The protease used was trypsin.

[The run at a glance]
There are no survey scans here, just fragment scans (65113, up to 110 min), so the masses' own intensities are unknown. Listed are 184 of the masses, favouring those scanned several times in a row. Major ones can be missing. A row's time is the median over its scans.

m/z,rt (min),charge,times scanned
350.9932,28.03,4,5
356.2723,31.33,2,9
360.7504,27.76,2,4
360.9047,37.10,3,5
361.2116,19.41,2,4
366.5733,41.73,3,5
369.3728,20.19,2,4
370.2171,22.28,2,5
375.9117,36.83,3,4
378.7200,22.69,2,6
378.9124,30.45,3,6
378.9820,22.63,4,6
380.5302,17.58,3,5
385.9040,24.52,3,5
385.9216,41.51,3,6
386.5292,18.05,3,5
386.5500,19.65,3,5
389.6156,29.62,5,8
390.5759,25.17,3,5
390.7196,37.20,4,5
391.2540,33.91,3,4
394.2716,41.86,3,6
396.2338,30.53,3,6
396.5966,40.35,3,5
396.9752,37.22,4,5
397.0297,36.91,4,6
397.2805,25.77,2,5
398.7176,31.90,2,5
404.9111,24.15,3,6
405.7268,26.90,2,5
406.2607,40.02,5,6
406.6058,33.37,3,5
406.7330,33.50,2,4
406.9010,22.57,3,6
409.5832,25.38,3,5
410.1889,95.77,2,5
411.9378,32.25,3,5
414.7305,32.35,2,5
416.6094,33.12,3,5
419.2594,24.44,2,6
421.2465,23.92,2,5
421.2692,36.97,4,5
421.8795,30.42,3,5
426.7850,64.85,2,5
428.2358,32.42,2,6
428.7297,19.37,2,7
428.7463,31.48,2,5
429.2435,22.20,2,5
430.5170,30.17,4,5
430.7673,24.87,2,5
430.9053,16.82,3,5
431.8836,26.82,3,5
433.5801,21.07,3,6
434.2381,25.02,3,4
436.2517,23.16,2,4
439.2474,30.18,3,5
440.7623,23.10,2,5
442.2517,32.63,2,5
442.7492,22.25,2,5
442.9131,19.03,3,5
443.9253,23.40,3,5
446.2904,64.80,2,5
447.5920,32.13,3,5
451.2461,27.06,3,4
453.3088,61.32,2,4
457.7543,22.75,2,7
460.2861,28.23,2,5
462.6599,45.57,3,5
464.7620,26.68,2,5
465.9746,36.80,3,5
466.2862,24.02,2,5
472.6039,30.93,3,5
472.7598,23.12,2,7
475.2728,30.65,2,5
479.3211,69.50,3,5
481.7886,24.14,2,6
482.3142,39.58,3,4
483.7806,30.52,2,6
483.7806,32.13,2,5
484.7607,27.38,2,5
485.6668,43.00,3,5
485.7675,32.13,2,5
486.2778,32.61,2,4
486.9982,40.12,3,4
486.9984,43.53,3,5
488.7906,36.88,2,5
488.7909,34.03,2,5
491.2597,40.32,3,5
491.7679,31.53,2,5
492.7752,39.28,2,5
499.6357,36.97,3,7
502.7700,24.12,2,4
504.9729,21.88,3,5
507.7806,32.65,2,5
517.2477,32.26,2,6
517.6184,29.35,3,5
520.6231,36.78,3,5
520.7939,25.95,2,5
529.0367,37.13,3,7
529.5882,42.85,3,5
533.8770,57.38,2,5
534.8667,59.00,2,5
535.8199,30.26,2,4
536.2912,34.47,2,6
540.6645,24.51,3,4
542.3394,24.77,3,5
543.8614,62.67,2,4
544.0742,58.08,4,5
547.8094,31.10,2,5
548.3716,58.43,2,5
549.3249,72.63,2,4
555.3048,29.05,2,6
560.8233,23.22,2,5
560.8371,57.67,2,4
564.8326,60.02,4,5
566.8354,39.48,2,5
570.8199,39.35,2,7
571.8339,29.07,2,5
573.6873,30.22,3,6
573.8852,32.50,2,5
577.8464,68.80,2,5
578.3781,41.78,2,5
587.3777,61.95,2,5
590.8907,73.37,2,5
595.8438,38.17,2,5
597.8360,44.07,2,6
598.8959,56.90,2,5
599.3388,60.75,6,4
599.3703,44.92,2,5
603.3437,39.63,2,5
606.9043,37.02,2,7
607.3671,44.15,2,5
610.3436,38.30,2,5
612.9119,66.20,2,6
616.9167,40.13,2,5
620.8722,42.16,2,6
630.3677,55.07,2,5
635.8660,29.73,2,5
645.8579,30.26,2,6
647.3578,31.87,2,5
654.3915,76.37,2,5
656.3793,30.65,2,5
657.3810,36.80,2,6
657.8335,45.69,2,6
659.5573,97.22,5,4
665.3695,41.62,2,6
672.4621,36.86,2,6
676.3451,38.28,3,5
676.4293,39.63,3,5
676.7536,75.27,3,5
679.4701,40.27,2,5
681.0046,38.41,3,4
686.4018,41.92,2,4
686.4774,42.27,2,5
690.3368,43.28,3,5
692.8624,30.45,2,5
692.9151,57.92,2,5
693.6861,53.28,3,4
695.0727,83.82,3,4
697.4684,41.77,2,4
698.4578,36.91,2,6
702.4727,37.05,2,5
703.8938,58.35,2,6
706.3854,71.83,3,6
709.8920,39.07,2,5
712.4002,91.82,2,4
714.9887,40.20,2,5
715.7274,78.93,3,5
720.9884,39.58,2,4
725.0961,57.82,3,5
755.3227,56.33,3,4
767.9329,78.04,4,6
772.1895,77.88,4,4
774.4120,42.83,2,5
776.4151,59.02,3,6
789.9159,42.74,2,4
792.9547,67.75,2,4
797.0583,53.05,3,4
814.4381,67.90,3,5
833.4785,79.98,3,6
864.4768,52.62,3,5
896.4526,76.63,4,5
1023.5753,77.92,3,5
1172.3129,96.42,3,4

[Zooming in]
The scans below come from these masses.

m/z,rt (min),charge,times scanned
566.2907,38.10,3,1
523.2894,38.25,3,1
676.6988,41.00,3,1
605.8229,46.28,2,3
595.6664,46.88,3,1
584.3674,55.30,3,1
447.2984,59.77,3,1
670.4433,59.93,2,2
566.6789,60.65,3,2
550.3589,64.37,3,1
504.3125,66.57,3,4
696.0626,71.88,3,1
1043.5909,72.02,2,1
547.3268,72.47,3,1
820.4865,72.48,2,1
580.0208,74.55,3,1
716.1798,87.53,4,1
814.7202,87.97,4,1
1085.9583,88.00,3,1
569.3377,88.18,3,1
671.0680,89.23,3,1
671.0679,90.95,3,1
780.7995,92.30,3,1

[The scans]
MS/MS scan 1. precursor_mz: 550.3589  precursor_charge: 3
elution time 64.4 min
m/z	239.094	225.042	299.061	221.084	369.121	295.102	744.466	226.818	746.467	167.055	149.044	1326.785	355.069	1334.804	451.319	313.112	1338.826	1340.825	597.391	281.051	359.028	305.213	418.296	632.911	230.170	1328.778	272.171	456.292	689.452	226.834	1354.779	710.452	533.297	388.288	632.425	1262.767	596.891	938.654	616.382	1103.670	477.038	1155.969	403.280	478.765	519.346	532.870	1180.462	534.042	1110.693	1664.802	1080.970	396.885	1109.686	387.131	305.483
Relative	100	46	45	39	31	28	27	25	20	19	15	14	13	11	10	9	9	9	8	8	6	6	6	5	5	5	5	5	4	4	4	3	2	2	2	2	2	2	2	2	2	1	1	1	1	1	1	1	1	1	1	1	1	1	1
Peak assignments: 272.171 = y2+ +PR, 456.292 = y4+ +AI, 616.382 = y8++, 418.296 = b1+ +[TMTpro]-I, 519.346 = b2+ +T, 632.425 = b3+ +I, 532.870 = b4++ +K[TMTpro], 597.391 = b5++ +E, 632.911 = b6++ +A, 689.452 = b7++ +I, 305.213 = tag ion
Plausible peptides:
  [TMTpro]-ITIK[TMTpro]EAIPR (high)

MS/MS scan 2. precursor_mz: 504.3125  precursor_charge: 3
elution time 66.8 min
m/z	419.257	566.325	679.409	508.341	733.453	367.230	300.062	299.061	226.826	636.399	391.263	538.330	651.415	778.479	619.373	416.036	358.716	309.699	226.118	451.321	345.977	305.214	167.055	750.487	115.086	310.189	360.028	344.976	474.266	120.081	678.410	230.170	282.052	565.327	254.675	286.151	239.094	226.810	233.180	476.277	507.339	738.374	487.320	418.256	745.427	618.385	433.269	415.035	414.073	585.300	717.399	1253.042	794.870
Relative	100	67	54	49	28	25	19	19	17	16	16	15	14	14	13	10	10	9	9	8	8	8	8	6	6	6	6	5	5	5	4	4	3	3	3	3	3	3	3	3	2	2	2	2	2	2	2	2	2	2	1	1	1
Peak assignments: 451.321 = y1+ +K[TMTpro], 508.341 = y2+ +G, 254.675 = y2++, 636.399 = y3+ +Q, 733.453 = y4+ +P, 367.230 = y4++, 419.257 = b1+ +[TMTpro]-N, 566.325 = b2+ +F, 679.409 = b3+ +L, 778.479 = b4+ +V, 618.385 = y3-H2O+, 619.373 = y3-NH3+, 310.189 = y3-NH3++, 358.716 = y4-NH3++, 391.263 = a1+, 538.330 = a2+, 651.415 = a3+, 750.487 = a4+, 226.118 = PQ internal, 120.081 = immonium F, 305.214 = tag ion
Plausible peptides:
  [TMTpro]-NFLVPQGK[TMTpro] (very high)

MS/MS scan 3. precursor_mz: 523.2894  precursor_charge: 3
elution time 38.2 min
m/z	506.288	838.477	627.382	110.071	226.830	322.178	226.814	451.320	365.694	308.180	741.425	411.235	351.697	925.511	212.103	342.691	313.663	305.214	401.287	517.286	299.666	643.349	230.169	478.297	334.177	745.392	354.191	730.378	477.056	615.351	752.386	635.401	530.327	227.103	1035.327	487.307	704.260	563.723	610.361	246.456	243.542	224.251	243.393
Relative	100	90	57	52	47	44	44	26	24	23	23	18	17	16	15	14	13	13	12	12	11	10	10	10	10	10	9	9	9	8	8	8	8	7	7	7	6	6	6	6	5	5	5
Peak assignments: 401.287 = y3+ +IIR, 530.327 = y4+ +E, 627.382 = y5+ +P, 741.425 = y6+ +N, 838.477 = y7+ +P, 925.511 = y8+ +S, 506.288 = b2+ +[TMTpro]-SN, 643.349 = b3+ +H, 322.178 = b3++, 730.378 = b4+ +S, 365.694 = b4++, 610.361 = y5-NH3+, 313.663 = b3-NH3++, 478.297 = a2+, 615.351 = a3+, 517.286 = precursor-H2O+++, 212.103 = PN internal, 227.103 = PE internal, 110.071 = immonium H, 305.214 = tag ion
Plausible peptides:
  [TMTpro]-SNHSPNPEIIR (very high)

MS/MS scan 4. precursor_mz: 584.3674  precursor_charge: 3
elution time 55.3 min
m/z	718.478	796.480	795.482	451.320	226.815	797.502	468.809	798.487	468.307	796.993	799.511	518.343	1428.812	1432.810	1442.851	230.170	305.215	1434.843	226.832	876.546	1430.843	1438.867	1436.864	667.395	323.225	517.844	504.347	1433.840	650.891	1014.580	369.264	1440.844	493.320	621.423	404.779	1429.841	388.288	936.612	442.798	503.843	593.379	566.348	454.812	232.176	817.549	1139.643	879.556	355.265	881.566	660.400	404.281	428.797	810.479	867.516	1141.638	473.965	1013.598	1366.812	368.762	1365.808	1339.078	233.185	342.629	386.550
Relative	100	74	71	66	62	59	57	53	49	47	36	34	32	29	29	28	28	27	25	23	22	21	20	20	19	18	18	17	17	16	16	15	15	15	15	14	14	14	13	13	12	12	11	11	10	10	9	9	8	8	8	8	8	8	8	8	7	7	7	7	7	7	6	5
Peak assignments: 451.320 = y1+ +K[TMTpro], 566.348 = y2+ +D, 667.395 = y3+ +T, 867.516 = y5+ +TV, 1014.580 = y6+ +F, 369.264 = b1++ +[TMTpro]-K[TMTpro], 442.798 = b2++ +F, 493.320 = b3++ +T, 593.379 = b5++ +VT, 650.891 = b6++ +D, 305.215 = tag ion
Plausible peptides:
  [TMTpro]-K[TMTpro]FTVTDK[TMTpro] (high)
Probable second peptide in the scan: [TMTpro]-K[TMTpro]AQVPGLK[TMTpro], 3+, precursor 585.06. Ions: 621.423 = y3+, 718.478 = y4+, 817.549 = y5+, 936.612 = b3+

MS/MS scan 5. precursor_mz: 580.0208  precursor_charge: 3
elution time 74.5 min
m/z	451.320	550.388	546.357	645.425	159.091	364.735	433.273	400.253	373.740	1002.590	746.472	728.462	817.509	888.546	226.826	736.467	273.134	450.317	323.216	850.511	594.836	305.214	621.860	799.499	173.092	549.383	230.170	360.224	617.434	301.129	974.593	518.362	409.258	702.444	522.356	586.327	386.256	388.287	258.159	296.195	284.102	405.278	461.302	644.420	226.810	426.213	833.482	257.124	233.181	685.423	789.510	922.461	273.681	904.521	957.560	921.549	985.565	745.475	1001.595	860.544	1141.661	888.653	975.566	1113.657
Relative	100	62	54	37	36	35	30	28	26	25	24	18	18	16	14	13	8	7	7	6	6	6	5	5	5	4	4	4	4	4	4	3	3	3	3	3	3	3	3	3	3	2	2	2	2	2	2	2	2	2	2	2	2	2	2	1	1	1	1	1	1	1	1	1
Peak assignments: 451.320 = y1+ +K[TMTpro], 550.388 = y2+ +V, 736.467 = y3+ +W, 850.511 = y4+ +N, 921.549 = y5+ +A, 433.273 = b1+ +[TMTpro]-Q, 546.357 = b2+ +L, 645.425 = b3+ +V, 746.472 = b4+ +T, 817.509 = b5+ +A, 888.546 = b6+ +A, 1002.590 = b7+ +N, 360.224 = y3-NH3++, 833.482 = y4-NH3+, 904.521 = y5-NH3+, 975.566 = y6-NH3+, 728.462 = b4-H2O+, 799.499 = b5-H2O+, 985.565 = b7-NH3+, 405.278 = a1+, 518.362 = a2+, 617.434 = a3+, 789.510 = a5+, 974.593 = a7+, 173.092 = TA internal, 257.124 = AAN internal, 273.134 = NW-CO internal, 301.129 = NW internal, 159.091 = immonium W, 305.214 = tag ion
Plausible peptides:
  [TMTpro]-QLVTAANWVK[TMTpro] (very high)

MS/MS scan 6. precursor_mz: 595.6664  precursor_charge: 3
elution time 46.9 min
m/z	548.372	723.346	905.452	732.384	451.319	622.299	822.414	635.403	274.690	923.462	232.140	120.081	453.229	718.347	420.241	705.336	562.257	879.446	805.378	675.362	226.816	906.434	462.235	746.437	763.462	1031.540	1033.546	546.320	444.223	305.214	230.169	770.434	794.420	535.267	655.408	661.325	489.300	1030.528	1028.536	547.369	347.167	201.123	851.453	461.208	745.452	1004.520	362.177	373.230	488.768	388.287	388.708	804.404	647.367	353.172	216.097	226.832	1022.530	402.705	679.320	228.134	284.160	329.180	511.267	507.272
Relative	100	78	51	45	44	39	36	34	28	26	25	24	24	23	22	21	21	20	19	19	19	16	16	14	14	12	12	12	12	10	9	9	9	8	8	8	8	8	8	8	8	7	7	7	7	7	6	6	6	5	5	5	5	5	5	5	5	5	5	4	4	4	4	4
Peak assignments: 451.319 = y1+ +K[TMTpro], 548.372 = y2+ +P, 274.690 = y2++, 635.403 = y3+ +S, 763.462 = y4+ +Q, 420.241 = b1+ +[TMTpro]-D, 507.272 = b2+ +S, 622.299 = b3+ +D, 723.346 = b4+ +T, 822.414 = b5+ +V, 923.462 = b6+ +T, 1022.530 = b7+ +V, 745.452 = y4-H2O+, 746.437 = y4-NH3+, 373.230 = y4-H2O++, 705.336 = b4-H2O+, 804.404 = b5-H2O+, 905.452 = b6-H2O+, 1004.520 = b7-H2O+, 794.420 = a5+, 201.123 = TV internal, 216.097 = QS internal, 228.134 = VQ internal, 329.180 = TVQ internal, 305.214 = tag ion
Plausible peptides:
  [TMTpro]-DSDTVTVQSPK[TMTpro] (very high)

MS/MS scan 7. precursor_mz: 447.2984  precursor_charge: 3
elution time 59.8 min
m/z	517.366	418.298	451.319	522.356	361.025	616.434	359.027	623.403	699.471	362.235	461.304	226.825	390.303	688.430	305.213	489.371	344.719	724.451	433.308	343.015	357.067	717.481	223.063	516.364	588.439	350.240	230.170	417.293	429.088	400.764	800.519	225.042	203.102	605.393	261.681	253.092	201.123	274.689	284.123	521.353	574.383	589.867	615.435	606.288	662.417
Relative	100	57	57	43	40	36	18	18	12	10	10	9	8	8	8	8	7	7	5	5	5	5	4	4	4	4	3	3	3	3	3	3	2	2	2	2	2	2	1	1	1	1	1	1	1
Peak assignments: 451.319 = y1+ +K[TMTpro], 522.356 = y2+ +A, 261.681 = y2++, 623.403 = y3+ +T, 724.451 = y4+ +T, 418.298 = b1+ +[TMTpro]-L, 517.366 = b2+ +V, 616.434 = b3+ +V, 717.481 = b4+ +T, 433.308 = y1-H2O+, 605.393 = y3-H2O+, 699.471 = b4-H2O+, 800.519 = b5-H2O+, 390.303 = a1+, 489.371 = a2+, 588.439 = a3+, 201.123 = VT internal, 203.102 = TT internal, 305.213 = tag ion
Plausible peptides:
  [TMTpro]-LVVTTAK[TMTpro] (very high)

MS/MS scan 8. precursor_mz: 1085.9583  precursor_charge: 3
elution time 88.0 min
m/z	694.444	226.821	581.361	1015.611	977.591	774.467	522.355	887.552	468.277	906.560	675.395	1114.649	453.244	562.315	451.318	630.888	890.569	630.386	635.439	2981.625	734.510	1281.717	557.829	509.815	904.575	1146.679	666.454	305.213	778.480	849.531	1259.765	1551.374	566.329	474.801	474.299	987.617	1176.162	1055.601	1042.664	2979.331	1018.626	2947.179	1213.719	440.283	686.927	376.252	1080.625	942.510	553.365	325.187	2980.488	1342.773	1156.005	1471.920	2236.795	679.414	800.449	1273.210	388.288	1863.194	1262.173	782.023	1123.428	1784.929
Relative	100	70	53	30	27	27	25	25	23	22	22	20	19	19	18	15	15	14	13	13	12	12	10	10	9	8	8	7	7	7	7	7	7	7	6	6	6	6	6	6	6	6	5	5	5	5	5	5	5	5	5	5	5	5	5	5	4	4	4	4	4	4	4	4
Peak assignments: 451.318 = y1+ +K[TMTpro], 522.355 = y2+ +A, 635.439 = y3+ +I, 734.510 = y4+ +V, 849.531 = y5+ +D, 906.560 = y6+ +G, 977.591 = y7+ +A, 1114.649 = y8+ +H, 557.829 = y8++, 1213.719 = y9+ +V, 1342.773 = y10+ +E, 1784.929 = y14+, 942.510 = y15++ +V, 1055.601 = y17++ +LL, 1281.717 = y22++, 468.277 = b1+ +[TMTpro]-Y, 581.361 = b2+ +L, 694.444 = b3+ +I, 890.569 = b5+ +PV, 1018.626 = b7+ +GA, 1146.679 = b8+ +Q, 1259.765 = b9+ +L, 1471.920 = b11+ +LV, 1273.210 = y22-NH3++, 440.283 = a1+, 553.365 = a2+, 666.454 = a3+, 325.187 = PVGA internal, 453.244 = PVGAQ internal, 566.329 = PVGAQL internal, 305.213 = tag ion
Plausible peptides:
  [TMTpro]-YLIPVGAQLLVADQQEVHAGDVIAK[TMTpro] (very high)

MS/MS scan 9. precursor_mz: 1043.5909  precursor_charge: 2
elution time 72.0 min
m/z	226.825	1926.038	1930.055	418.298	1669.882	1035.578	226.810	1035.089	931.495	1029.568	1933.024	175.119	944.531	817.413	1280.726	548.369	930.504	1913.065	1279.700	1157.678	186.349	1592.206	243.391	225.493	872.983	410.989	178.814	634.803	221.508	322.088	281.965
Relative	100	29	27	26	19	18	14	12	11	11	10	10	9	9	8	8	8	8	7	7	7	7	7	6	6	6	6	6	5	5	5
Peak assignments: 175.119 = y1+ +R, 817.413 = y7+, 930.504 = y8+ +I, 1029.568 = y9+ +V, 1279.700 = y11+ +HL, 418.298 = b1+ +[TMTpro]-L, 944.531 = b6+, 1035.089 = precursor-NH3++
Plausible peptides:
  [TMTpro]-LFGGQHLVIAQQSLDR (high)

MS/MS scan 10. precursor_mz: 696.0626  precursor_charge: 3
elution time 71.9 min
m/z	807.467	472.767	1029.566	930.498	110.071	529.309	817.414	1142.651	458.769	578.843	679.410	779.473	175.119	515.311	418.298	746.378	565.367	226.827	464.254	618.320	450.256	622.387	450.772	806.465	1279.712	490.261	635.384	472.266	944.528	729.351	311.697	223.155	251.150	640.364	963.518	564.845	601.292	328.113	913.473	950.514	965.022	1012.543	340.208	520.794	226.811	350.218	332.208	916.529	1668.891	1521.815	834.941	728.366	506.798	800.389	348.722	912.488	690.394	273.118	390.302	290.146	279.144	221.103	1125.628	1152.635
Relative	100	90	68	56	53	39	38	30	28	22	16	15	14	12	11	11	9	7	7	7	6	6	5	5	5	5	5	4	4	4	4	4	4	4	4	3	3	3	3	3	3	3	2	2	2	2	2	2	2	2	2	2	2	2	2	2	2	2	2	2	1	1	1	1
The same neutral mass as scan 9, at another charge and at about the same time. Shared peaks include scan 9's b1+, b6+, y1+, y7+, y8+, y9+ and y11+.
Peak assignments: 175.119 = y1+ +R, 290.146 = y2+ +D, 490.261 = y4+ +SL, 618.320 = y5+ +Q, 746.378 = y6+ +Q, 817.414 = y7+ +A, 930.498 = y8+ +I, 1029.566 = y9+ +V, 1142.651 = y10+ +L, 1279.712 = y11+ +H, 640.364 = y11++, 1521.815 = y14+ +GGQ, 1668.891 = y15+ +F, 834.941 = y15++, 418.298 = b1+ +[TMTpro]-L, 565.367 = b2+ +F, 622.387 = b3+ +G, 679.410 = b4+ +G, 807.467 = b5+ +Q, 944.528 = b6+ +H, 472.767 = b6++, 529.309 = b7++ +L, 578.843 = b8++ +V, 635.384 = b9++ +I, 273.118 = y2-NH3+, 601.292 = y5-NH3+, 728.366 = y6-H2O+, 729.351 = y6-NH3+, 800.389 = y7-NH3+, 912.488 = y8-H2O+, 913.473 = y8-NH3+, 1012.543 = y9-NH3+, 1125.628 = y10-NH3+, 464.254 = b6-NH3++, 520.794 = b7-NH3++, 390.302 = a1+, 779.473 = a5+, 916.529 = a6+, 223.155 = HL-CO internal, 251.150 = HL internal, 350.218 = HLV internal, 110.071 = immonium H
Plausible peptides:
  [TMTpro]-LFGGQHLVIAQQSLDR (very high)

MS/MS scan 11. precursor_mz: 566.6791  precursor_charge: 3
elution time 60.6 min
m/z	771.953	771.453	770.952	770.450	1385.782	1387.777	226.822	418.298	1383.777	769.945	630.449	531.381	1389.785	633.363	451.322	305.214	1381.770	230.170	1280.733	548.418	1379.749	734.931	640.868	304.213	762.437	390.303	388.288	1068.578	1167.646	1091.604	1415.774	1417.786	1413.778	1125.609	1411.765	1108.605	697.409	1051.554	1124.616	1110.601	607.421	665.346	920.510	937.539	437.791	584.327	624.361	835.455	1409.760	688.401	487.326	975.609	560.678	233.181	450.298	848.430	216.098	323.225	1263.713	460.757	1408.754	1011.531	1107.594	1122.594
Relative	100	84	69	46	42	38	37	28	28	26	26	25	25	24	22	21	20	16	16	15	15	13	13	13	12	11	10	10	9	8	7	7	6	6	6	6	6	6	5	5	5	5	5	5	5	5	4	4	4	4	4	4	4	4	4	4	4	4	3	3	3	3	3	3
Peak assignments: 451.322 = y1+ +K[TMTpro], 607.421 = y2+ +R, 304.213 = y2++, 937.539 = y5+ +SQD, 1068.578 = y6+ +M, 1167.646 = y7+ +V, 584.327 = y7++, 1280.733 = y8+ +L, 640.868 = y8++, 418.298 = b1+ +[TMTpro]-I, 531.381 = b2+ +L, 630.449 = b3+ +V, 1091.604 = b7+, 624.361 = b8++ +R, 920.510 = y5-NH3+, 460.757 = y5-NH3++, 1051.554 = y6-NH3+, 1263.713 = y8-NH3+, 390.303 = a1+, 560.678 = precursor-H2O+++, 305.214 = tag ion
Plausible peptides:
  [TMTpro]-ILVMSQDRK[TMTpro] (very high)

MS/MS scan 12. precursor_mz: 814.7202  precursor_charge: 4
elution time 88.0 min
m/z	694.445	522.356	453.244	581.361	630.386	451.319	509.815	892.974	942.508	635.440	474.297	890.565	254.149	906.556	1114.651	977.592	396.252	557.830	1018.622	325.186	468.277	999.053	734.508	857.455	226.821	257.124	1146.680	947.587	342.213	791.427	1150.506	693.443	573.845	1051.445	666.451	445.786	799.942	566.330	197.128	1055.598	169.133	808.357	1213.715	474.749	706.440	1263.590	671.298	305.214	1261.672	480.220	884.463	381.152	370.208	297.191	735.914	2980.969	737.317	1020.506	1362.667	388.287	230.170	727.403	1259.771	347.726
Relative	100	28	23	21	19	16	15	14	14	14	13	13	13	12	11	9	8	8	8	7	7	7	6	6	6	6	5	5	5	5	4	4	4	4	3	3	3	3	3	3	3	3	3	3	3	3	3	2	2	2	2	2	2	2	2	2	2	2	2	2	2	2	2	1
Same neutral mass as scan 8, at another charge and at about the same time. Recurring here: scan 8's y4+, y6+, y7+, y8+, y8++, y9+, y15++ and y17++.
Peak assignments: 451.319 = y1+ +K[TMTpro], 522.356 = y2+ +A, 635.440 = y3+ +I, 734.508 = y4+ +V, 906.556 = y6+ +GD, 977.592 = y7+ +A, 1114.651 = y8+ +H, 557.830 = y8++, 1213.715 = y9+ +V, 735.914 = y11++ +QE, 799.942 = y12++ +Q, 857.455 = y13++ +D, 892.974 = y14++ +A, 942.508 = y15++ +V, 999.053 = y16++ +L, 1055.598 = y17++ +L, 468.277 = b1+ +[TMTpro]-Y, 581.361 = b2+ +L, 694.445 = b3+ +I, 890.565 = b5+ +PV, 947.587 = b6+ +G, 1018.622 = b7+ +A, 1146.680 = b8+ +Q, 1259.771 = b9+ +L, 1261.672 = b21++, 727.403 = y11-NH3++, 791.427 = y12-NH3++, 884.463 = y14-NH3++, 666.451 = a3+, 169.133 = PV-CO internal, 197.128 = PV internal, 254.149 = PVG internal, 257.124 = QQ internal, 325.186 = PVGA internal, 370.208 = GAQL internal, 381.152 = HAGD internal, 453.244 = PVGAQ internal, 566.330 = PVGAQL internal, 305.214 = tag ion
Plausible peptides:
  [TMTpro]-YLIPVGAQLLVADQQEVHAGDVIAK[TMTpro] (very high)

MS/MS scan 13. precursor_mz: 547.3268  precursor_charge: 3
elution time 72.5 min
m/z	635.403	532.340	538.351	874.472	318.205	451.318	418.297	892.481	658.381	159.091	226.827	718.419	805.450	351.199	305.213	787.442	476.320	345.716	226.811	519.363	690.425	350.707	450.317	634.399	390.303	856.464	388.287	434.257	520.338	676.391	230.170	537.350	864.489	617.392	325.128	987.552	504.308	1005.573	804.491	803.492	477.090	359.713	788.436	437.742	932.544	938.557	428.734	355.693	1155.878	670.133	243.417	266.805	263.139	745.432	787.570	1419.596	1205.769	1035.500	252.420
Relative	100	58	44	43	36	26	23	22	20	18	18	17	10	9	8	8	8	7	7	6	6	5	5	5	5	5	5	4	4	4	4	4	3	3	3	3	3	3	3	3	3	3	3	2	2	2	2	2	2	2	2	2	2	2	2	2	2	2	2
Peak assignments: 451.318 = y1+ +K[TMTpro], 538.351 = y2+ +S, 635.403 = y3+ +P, 318.205 = y3++, 418.297 = b1+ +[TMTpro]-I, 532.340 = b2+ +N, 718.419 = b3+ +W, 805.450 = b4+ +S, 892.481 = b5+ +S, 1005.573 = b6+ +I, 520.338 = y2-H2O+, 617.392 = y3-H2O+, 787.442 = b4-H2O+, 874.472 = b5-H2O+, 987.552 = b6-H2O+, 390.303 = a1+, 690.425 = a3+, 864.489 = a5+, 159.091 = immonium W, 305.213 = tag ion
Plausible peptides:
  [TMTpro]-INWSSIPSK[TMTpro] (very high)

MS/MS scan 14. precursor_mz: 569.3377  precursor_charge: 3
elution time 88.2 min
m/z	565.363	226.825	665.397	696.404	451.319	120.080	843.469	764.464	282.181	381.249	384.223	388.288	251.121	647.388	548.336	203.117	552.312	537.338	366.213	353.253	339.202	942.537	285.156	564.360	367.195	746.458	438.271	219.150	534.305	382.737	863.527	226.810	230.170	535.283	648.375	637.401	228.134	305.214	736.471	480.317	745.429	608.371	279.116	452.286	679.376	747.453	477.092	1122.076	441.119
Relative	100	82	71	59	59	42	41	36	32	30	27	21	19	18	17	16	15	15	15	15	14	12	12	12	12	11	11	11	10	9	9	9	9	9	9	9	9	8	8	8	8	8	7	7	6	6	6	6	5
Peak assignments: 451.319 = y1+ +K[TMTpro], 565.363 = y2+ +N, 696.404 = y3+ +M, 843.469 = y4+ +F, 942.537 = y5+ +V, 228.134 = b2+ +QV, 285.156 = b3+ +G, 384.223 = b4+ +V, 552.312 = b6+ +PA, 665.397 = b7+ +L, 764.464 = b8+ +V, 863.527 = b9+ +V, 548.336 = y2-NH3+, 679.376 = y3-NH3+, 366.213 = b4-H2O+, 367.195 = b4-NH3+, 534.305 = b6-H2O+, 535.283 = b6-NH3+, 647.388 = b7-H2O+, 648.375 = b7-NH3+, 746.458 = b8-H2O+, 637.401 = a7+, 736.471 = a8+, 251.121 = FM-CO internal, 279.116 = FM internal, 282.181 = PAL internal, 381.249 = VPAL internal, 480.317 = PALVV internal, 120.080 = immonium F, 305.214 = tag ion
Plausible peptides:
  QVGVPALVVFMNK[TMTpro] (very high)

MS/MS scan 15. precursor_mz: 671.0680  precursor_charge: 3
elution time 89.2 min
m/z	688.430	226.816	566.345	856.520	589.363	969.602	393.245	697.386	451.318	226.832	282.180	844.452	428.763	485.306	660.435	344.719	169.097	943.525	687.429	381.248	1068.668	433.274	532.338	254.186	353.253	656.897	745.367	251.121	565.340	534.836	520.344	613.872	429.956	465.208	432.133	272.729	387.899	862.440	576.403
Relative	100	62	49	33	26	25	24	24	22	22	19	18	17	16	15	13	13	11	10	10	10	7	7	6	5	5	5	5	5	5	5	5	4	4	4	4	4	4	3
Peak assignments: 451.318 = y1+ +K[TMTpro], 566.345 = y2+ +N[Deamidated], 697.386 = y3+ +M, 844.452 = y4+ +F, 943.525 = y5+ +V, 433.274 = b1+ +[TMTpro]-Q, 532.338 = b2+ +V, 589.363 = b3+ +G, 688.430 = b4+ +V, 856.520 = b6+ +PA, 969.602 = b7+ +L, 1068.668 = b8+ +V, 660.435 = a4+, 169.097 = PA internal, 282.180 = PAL internal, 381.248 = VPAL internal
Plausible peptides:
  [TMTpro]-QVGVPALVVFMN[Deamidated]K[TMTpro] (very high)

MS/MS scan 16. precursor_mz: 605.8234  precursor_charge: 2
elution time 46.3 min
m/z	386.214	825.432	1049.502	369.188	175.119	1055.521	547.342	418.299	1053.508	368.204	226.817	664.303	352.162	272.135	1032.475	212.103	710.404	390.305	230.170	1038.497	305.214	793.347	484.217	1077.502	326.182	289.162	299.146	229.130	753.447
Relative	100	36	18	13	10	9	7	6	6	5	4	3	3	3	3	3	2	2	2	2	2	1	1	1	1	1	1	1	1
Peak assignments: 175.119 = y1+ +R, 289.162 = y2+ +N, 386.214 = y3+ +P, 664.303 = y5+ +YD, 793.347 = y6+ +E, 418.299 = b1+ +[TMTpro]-L, 547.342 = b2+ +E, 710.404 = b3+ +Y, 825.432 = b4+ +D, 272.135 = y2-NH3+, 368.204 = y3-H2O+, 369.188 = y3-NH3+, 484.217 = y4-NH3+, 390.305 = a1+, 212.103 = PN internal, 305.214 = tag ion
Plausible peptides:
  [TMTpro]-LEYDPNR (low)
  [TMTpro]-IEYDPNR (low)
The I/L forms fit the peaks equally well.

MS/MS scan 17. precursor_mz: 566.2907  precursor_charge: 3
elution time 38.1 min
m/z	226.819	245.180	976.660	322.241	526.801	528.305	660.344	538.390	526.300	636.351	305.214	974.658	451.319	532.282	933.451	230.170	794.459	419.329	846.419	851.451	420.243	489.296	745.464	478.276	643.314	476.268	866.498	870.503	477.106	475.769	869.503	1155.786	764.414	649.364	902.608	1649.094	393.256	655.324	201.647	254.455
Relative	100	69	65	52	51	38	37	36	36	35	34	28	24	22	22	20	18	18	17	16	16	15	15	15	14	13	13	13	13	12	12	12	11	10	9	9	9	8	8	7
Peak assignments: 532.282 = y4+, 660.344 = y5+ +Q, 846.419 = y6+ +W, 933.451 = y7+ +S, 636.351 = b3+ +[TMTpro]-TTE, 764.414 = b4+ +Q, 643.314 = y5-NH3+, 489.296 = b2-H2O+, 305.214 = tag ion
Plausible peptides:
  [TMTpro]-TTEQSWQQQTR (very high)

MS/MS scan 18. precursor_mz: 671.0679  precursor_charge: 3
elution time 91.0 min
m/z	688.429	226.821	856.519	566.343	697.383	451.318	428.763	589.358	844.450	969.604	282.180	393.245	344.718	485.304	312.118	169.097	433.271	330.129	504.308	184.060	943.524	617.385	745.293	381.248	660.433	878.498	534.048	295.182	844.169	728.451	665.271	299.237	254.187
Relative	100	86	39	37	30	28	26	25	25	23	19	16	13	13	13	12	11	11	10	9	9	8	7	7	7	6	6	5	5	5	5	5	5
Same precursor as scan 15, but 2 min later. Shared peaks include scan 15's b4+, b6+, b7+, y1+, y2+, y3+, y4+ and y5+.
Peak assignments: 451.318 = y1+ +K[TMTpro], 566.343 = y2+ +N[Deamidated], 697.383 = y3+ +M, 844.450 = y4+ +F, 943.524 = y5+ +V, 433.271 = b1+ +[TMTpro]-Q, 589.358 = b3+ +VG, 688.429 = b4+ +V, 856.519 = b6+ +PA, 969.604 = b7+ +L, 660.433 = a4+, 169.097 = PA internal, 282.180 = PAL internal, 381.248 = VPAL internal
Plausible peptides:
  [TMTpro]-QVGVPALVVFMN[Deamidated]K[TMTpro] (very high)

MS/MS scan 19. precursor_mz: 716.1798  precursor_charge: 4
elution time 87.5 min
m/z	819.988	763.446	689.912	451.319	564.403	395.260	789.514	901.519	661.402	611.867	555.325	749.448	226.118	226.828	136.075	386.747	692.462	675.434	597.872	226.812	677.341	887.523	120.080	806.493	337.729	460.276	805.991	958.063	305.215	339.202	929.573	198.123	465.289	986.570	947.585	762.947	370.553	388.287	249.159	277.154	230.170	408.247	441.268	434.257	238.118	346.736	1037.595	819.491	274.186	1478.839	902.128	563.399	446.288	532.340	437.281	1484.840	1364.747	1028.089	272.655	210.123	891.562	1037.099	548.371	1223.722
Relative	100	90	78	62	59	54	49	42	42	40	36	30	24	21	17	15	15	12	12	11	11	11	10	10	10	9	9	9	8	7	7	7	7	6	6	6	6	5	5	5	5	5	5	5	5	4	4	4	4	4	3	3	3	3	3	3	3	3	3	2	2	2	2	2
Peak assignments: 451.319 = y1+ +K[TMTpro], 564.403 = y2+ +L, 692.462 = y3+ +Q, 346.736 = y3++, 789.514 = y4+ +P, 395.260 = y4++, 947.585 = y6+ +GT, 1223.722 = y8+ +YL, 434.257 = b1+ +[TMTpro]-E, 677.341 = b3+ +QD, 555.325 = b4++ +K[TMTpro], 611.867 = b5++ +I, 661.402 = b6++ +V, 689.912 = b7++ +G, 763.446 = b8++ +F, 819.988 = b9++ +L, 901.519 = b10++ +Y, 958.063 = b11++ +L, 986.570 = b12++ +G, 1037.099 = b13++ +T, 675.434 = y3-NH3+, 386.747 = y4-NH3++, 929.573 = y6-H2O+, 465.289 = y6-H2O++, 1028.089 = b13-H2O++, 198.123 = PQ-CO internal, 226.118 = PQ internal, 249.159 = LY-CO internal, 277.154 = LY internal, 339.202 = PQL internal, 120.080 = immonium F, 136.075 = immonium Y, 305.215 = tag ion, 1037.595 = b13++ 13C
Plausible peptides:
  [TMTpro]-EQDK[TMTpro]IVGFLYLGTPQLK[TMTpro] (very high)

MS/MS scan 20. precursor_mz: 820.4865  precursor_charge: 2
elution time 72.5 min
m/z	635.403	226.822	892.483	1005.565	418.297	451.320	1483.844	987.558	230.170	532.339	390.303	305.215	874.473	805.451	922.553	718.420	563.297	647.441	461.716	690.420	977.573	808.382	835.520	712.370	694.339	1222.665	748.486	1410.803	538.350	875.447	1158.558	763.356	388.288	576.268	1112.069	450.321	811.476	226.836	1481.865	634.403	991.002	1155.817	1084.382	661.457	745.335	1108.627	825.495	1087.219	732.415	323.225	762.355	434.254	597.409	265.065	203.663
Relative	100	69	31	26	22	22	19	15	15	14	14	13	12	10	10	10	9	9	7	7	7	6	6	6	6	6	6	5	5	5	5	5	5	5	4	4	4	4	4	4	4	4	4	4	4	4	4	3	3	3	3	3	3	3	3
Same neutral mass as scan 13, at another charge and at about the same time. Shared peaks include scan 13's b2+, b3+, b4+, b5+, b6+, y1+, y2+ and y3+.
Peak assignments: 451.320 = y1+ +K[TMTpro], 538.350 = y2+ +S, 635.403 = y3+ +P, 748.486 = y4+ +I, 835.520 = y5+ +S, 922.553 = y6+ +S, 1108.627 = y7+ +W, 1222.665 = y8+ +N, 418.297 = b1+ +[TMTpro]-I, 532.339 = b2+ +N, 718.420 = b3+ +W, 805.451 = b4+ +S, 892.483 = b5+ +S, 1005.565 = b6+ +I, 874.473 = b5-H2O+, 987.558 = b6-H2O+, 390.303 = a1+, 690.420 = a3+, 977.573 = a6+, 811.476 = precursor-H2O++, 305.215 = tag ion
Plausible peptides:
  [TMTpro]-INWSSIPSK[TMTpro] (very high)

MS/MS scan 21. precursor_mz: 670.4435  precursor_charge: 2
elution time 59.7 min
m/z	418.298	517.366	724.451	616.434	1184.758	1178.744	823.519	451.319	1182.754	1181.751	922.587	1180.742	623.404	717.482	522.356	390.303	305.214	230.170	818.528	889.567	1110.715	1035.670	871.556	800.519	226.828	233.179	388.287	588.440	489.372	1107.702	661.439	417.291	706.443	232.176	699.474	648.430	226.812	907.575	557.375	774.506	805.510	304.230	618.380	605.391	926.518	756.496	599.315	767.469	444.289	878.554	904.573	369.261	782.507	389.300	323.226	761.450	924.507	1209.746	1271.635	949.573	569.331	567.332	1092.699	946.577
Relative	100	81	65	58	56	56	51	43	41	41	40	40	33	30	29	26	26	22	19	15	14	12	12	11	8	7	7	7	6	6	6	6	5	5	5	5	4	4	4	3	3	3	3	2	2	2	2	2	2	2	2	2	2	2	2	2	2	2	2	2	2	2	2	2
Same neutral mass as scan 7, in a different charge state and at about the same time. The peaks in common include that scan's b1+, b2+, b3+, b4+, y1+, y2+, y3+ and y4+.
Peak assignments: 451.319 = y1+ +K[TMTpro], 522.356 = y2+ +A, 623.404 = y3+ +T, 724.451 = y4+ +T, 823.519 = y5+ +V, 922.587 = y6+ +V, 418.298 = b1+ +[TMTpro]-L, 517.366 = b2+ +V, 616.434 = b3+ +V, 717.482 = b4+ +T, 818.528 = b5+ +T, 889.567 = b6+ +A, 605.391 = y3-H2O+, 706.443 = y4-H2O+, 805.510 = y5-H2O+, 904.573 = y6-H2O+, 699.474 = b4-H2O+, 800.519 = b5-H2O+, 871.556 = b6-H2O+, 390.303 = a1+, 489.372 = a2+, 588.440 = a3+, 661.439 = precursor-H2O++, 305.214 = tag ion
Plausible peptides:
  [TMTpro]-LVVTTAK[TMTpro] (very high)

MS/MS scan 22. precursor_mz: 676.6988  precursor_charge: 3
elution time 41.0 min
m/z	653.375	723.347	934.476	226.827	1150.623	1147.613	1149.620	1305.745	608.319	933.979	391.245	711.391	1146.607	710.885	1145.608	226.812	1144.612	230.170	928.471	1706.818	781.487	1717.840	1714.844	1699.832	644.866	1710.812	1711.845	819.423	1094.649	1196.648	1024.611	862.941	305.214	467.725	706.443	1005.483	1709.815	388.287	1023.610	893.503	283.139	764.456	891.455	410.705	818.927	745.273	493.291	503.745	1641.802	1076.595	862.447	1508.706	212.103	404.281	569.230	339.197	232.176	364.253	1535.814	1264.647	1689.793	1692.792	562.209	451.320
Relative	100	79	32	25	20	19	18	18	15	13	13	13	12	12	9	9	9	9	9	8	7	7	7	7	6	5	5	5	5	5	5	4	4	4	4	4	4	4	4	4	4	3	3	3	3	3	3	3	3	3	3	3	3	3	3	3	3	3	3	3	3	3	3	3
Peak assignments: 781.487 = y4+, 391.245 = y4++, 1023.610 = y6+ +LE, 1094.649 = y7+ +A, 1305.745 = y9+ +PN, 653.375 = y9++, 710.885 = y10++ +D, 818.927 = y12++ +TD, 493.291 = b2+ +[TMTpro]-ST, 608.319 = b3+ +D, 723.347 = b4+ +D, 1005.483 = b7+ +PNA, 764.456 = y4-NH3+, 893.503 = y5-NH3+, 644.866 = y9-NH3++, 364.253 = a1+, 212.103 = PN internal, 283.139 = PNA internal, 305.214 = tag ion, 711.391 = y10++ 13C, 819.423 = y12++ 13C, 1024.611 = y6+ 13C
Plausible peptides:
  [TMTpro]-STDDPNALESSK[TMTpro]R (very high)

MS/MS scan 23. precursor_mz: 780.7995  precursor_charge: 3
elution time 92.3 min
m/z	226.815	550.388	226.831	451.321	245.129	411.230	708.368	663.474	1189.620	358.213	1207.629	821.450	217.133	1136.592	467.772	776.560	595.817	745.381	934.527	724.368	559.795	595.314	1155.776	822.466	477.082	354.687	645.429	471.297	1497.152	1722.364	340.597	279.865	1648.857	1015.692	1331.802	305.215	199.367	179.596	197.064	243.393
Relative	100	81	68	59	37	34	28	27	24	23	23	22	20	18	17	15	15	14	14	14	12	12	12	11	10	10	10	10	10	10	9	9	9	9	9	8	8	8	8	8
Peak assignments: 451.321 = y1+ +K[TMTpro], 550.388 = y2+ +V, 663.474 = y3+ +I, 776.560 = y4+ +L, 708.368 = b3+ +[TMTpro]-M[Oxidation]QQ, 821.450 = b4+ +I, 934.527 = b5+ +L, 1136.592 = b7+ +DS, 1207.629 = b8+ +A, 1189.620 = b8-H2O+, 358.213 = PFL internal, 471.297 = PFLL internal, 305.215 = tag ion
Plausible peptides:
  [TMTpro]-M[Oxidation]QQILDSAPFLLIVK[TMTpro] (very high)

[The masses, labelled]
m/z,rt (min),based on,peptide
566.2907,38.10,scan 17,[TMTpro]-TTEQSWQQQTR
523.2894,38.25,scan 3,[TMTpro]-SNHSPNPEIIR
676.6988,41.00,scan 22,[TMTpro]-STDDPNALESSK[TMTpro]R
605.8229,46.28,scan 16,[TMTpro]-LEYDPNR (I or L uncertain)
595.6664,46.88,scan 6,[TMTpro]-DSDTVTVQSPK[TMTpro]
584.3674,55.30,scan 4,[TMTpro]-K[TMTpro]FTVTDK[TMTpro]
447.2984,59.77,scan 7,[TMTpro]-LVVTTAK[TMTpro]
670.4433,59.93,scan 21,[TMTpro]-LVVTTAK[TMTpro]
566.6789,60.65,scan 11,[TMTpro]-ILVMSQDRK[TMTpro]
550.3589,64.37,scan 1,[TMTpro]-ITIK[TMTpro]EAIPR
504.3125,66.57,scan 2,[TMTpro]-NFLVPQGK[TMTpro]
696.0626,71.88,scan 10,[TMTpro]-LFGGQHLVIAQQSLDR
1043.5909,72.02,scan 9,[TMTpro]-LFGGQHLVIAQQSLDR
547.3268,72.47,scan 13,[TMTpro]-INWSSIPSK[TMTpro]
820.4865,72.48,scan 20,[TMTpro]-INWSSIPSK[TMTpro]
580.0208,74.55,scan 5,[TMTpro]-QLVTAANWVK[TMTpro]
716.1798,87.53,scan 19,[TMTpro]-EQDK[TMTpro]IVGFLYLGTPQLK[TMTpro]
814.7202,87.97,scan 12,[TMTpro]-YLIPVGAQLLVADQQEVHAGDVIAK[TMTpro]
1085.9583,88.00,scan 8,[TMTpro]-YLIPVGAQLLVADQQEVHAGDVIAK[TMTpro]
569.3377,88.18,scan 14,QVGVPALVVFMNK[TMTpro]
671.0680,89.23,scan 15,[TMTpro]-QVGVPALVVFMN[Deamidated]K[TMTpro]
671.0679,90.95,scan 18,[TMTpro]-QVGVPALVVFMN[Deamidated]K[TMTpro]
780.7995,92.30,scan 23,[TMTpro]-M[Oxidation]QQILDSAPFLLIVK[TMTpro]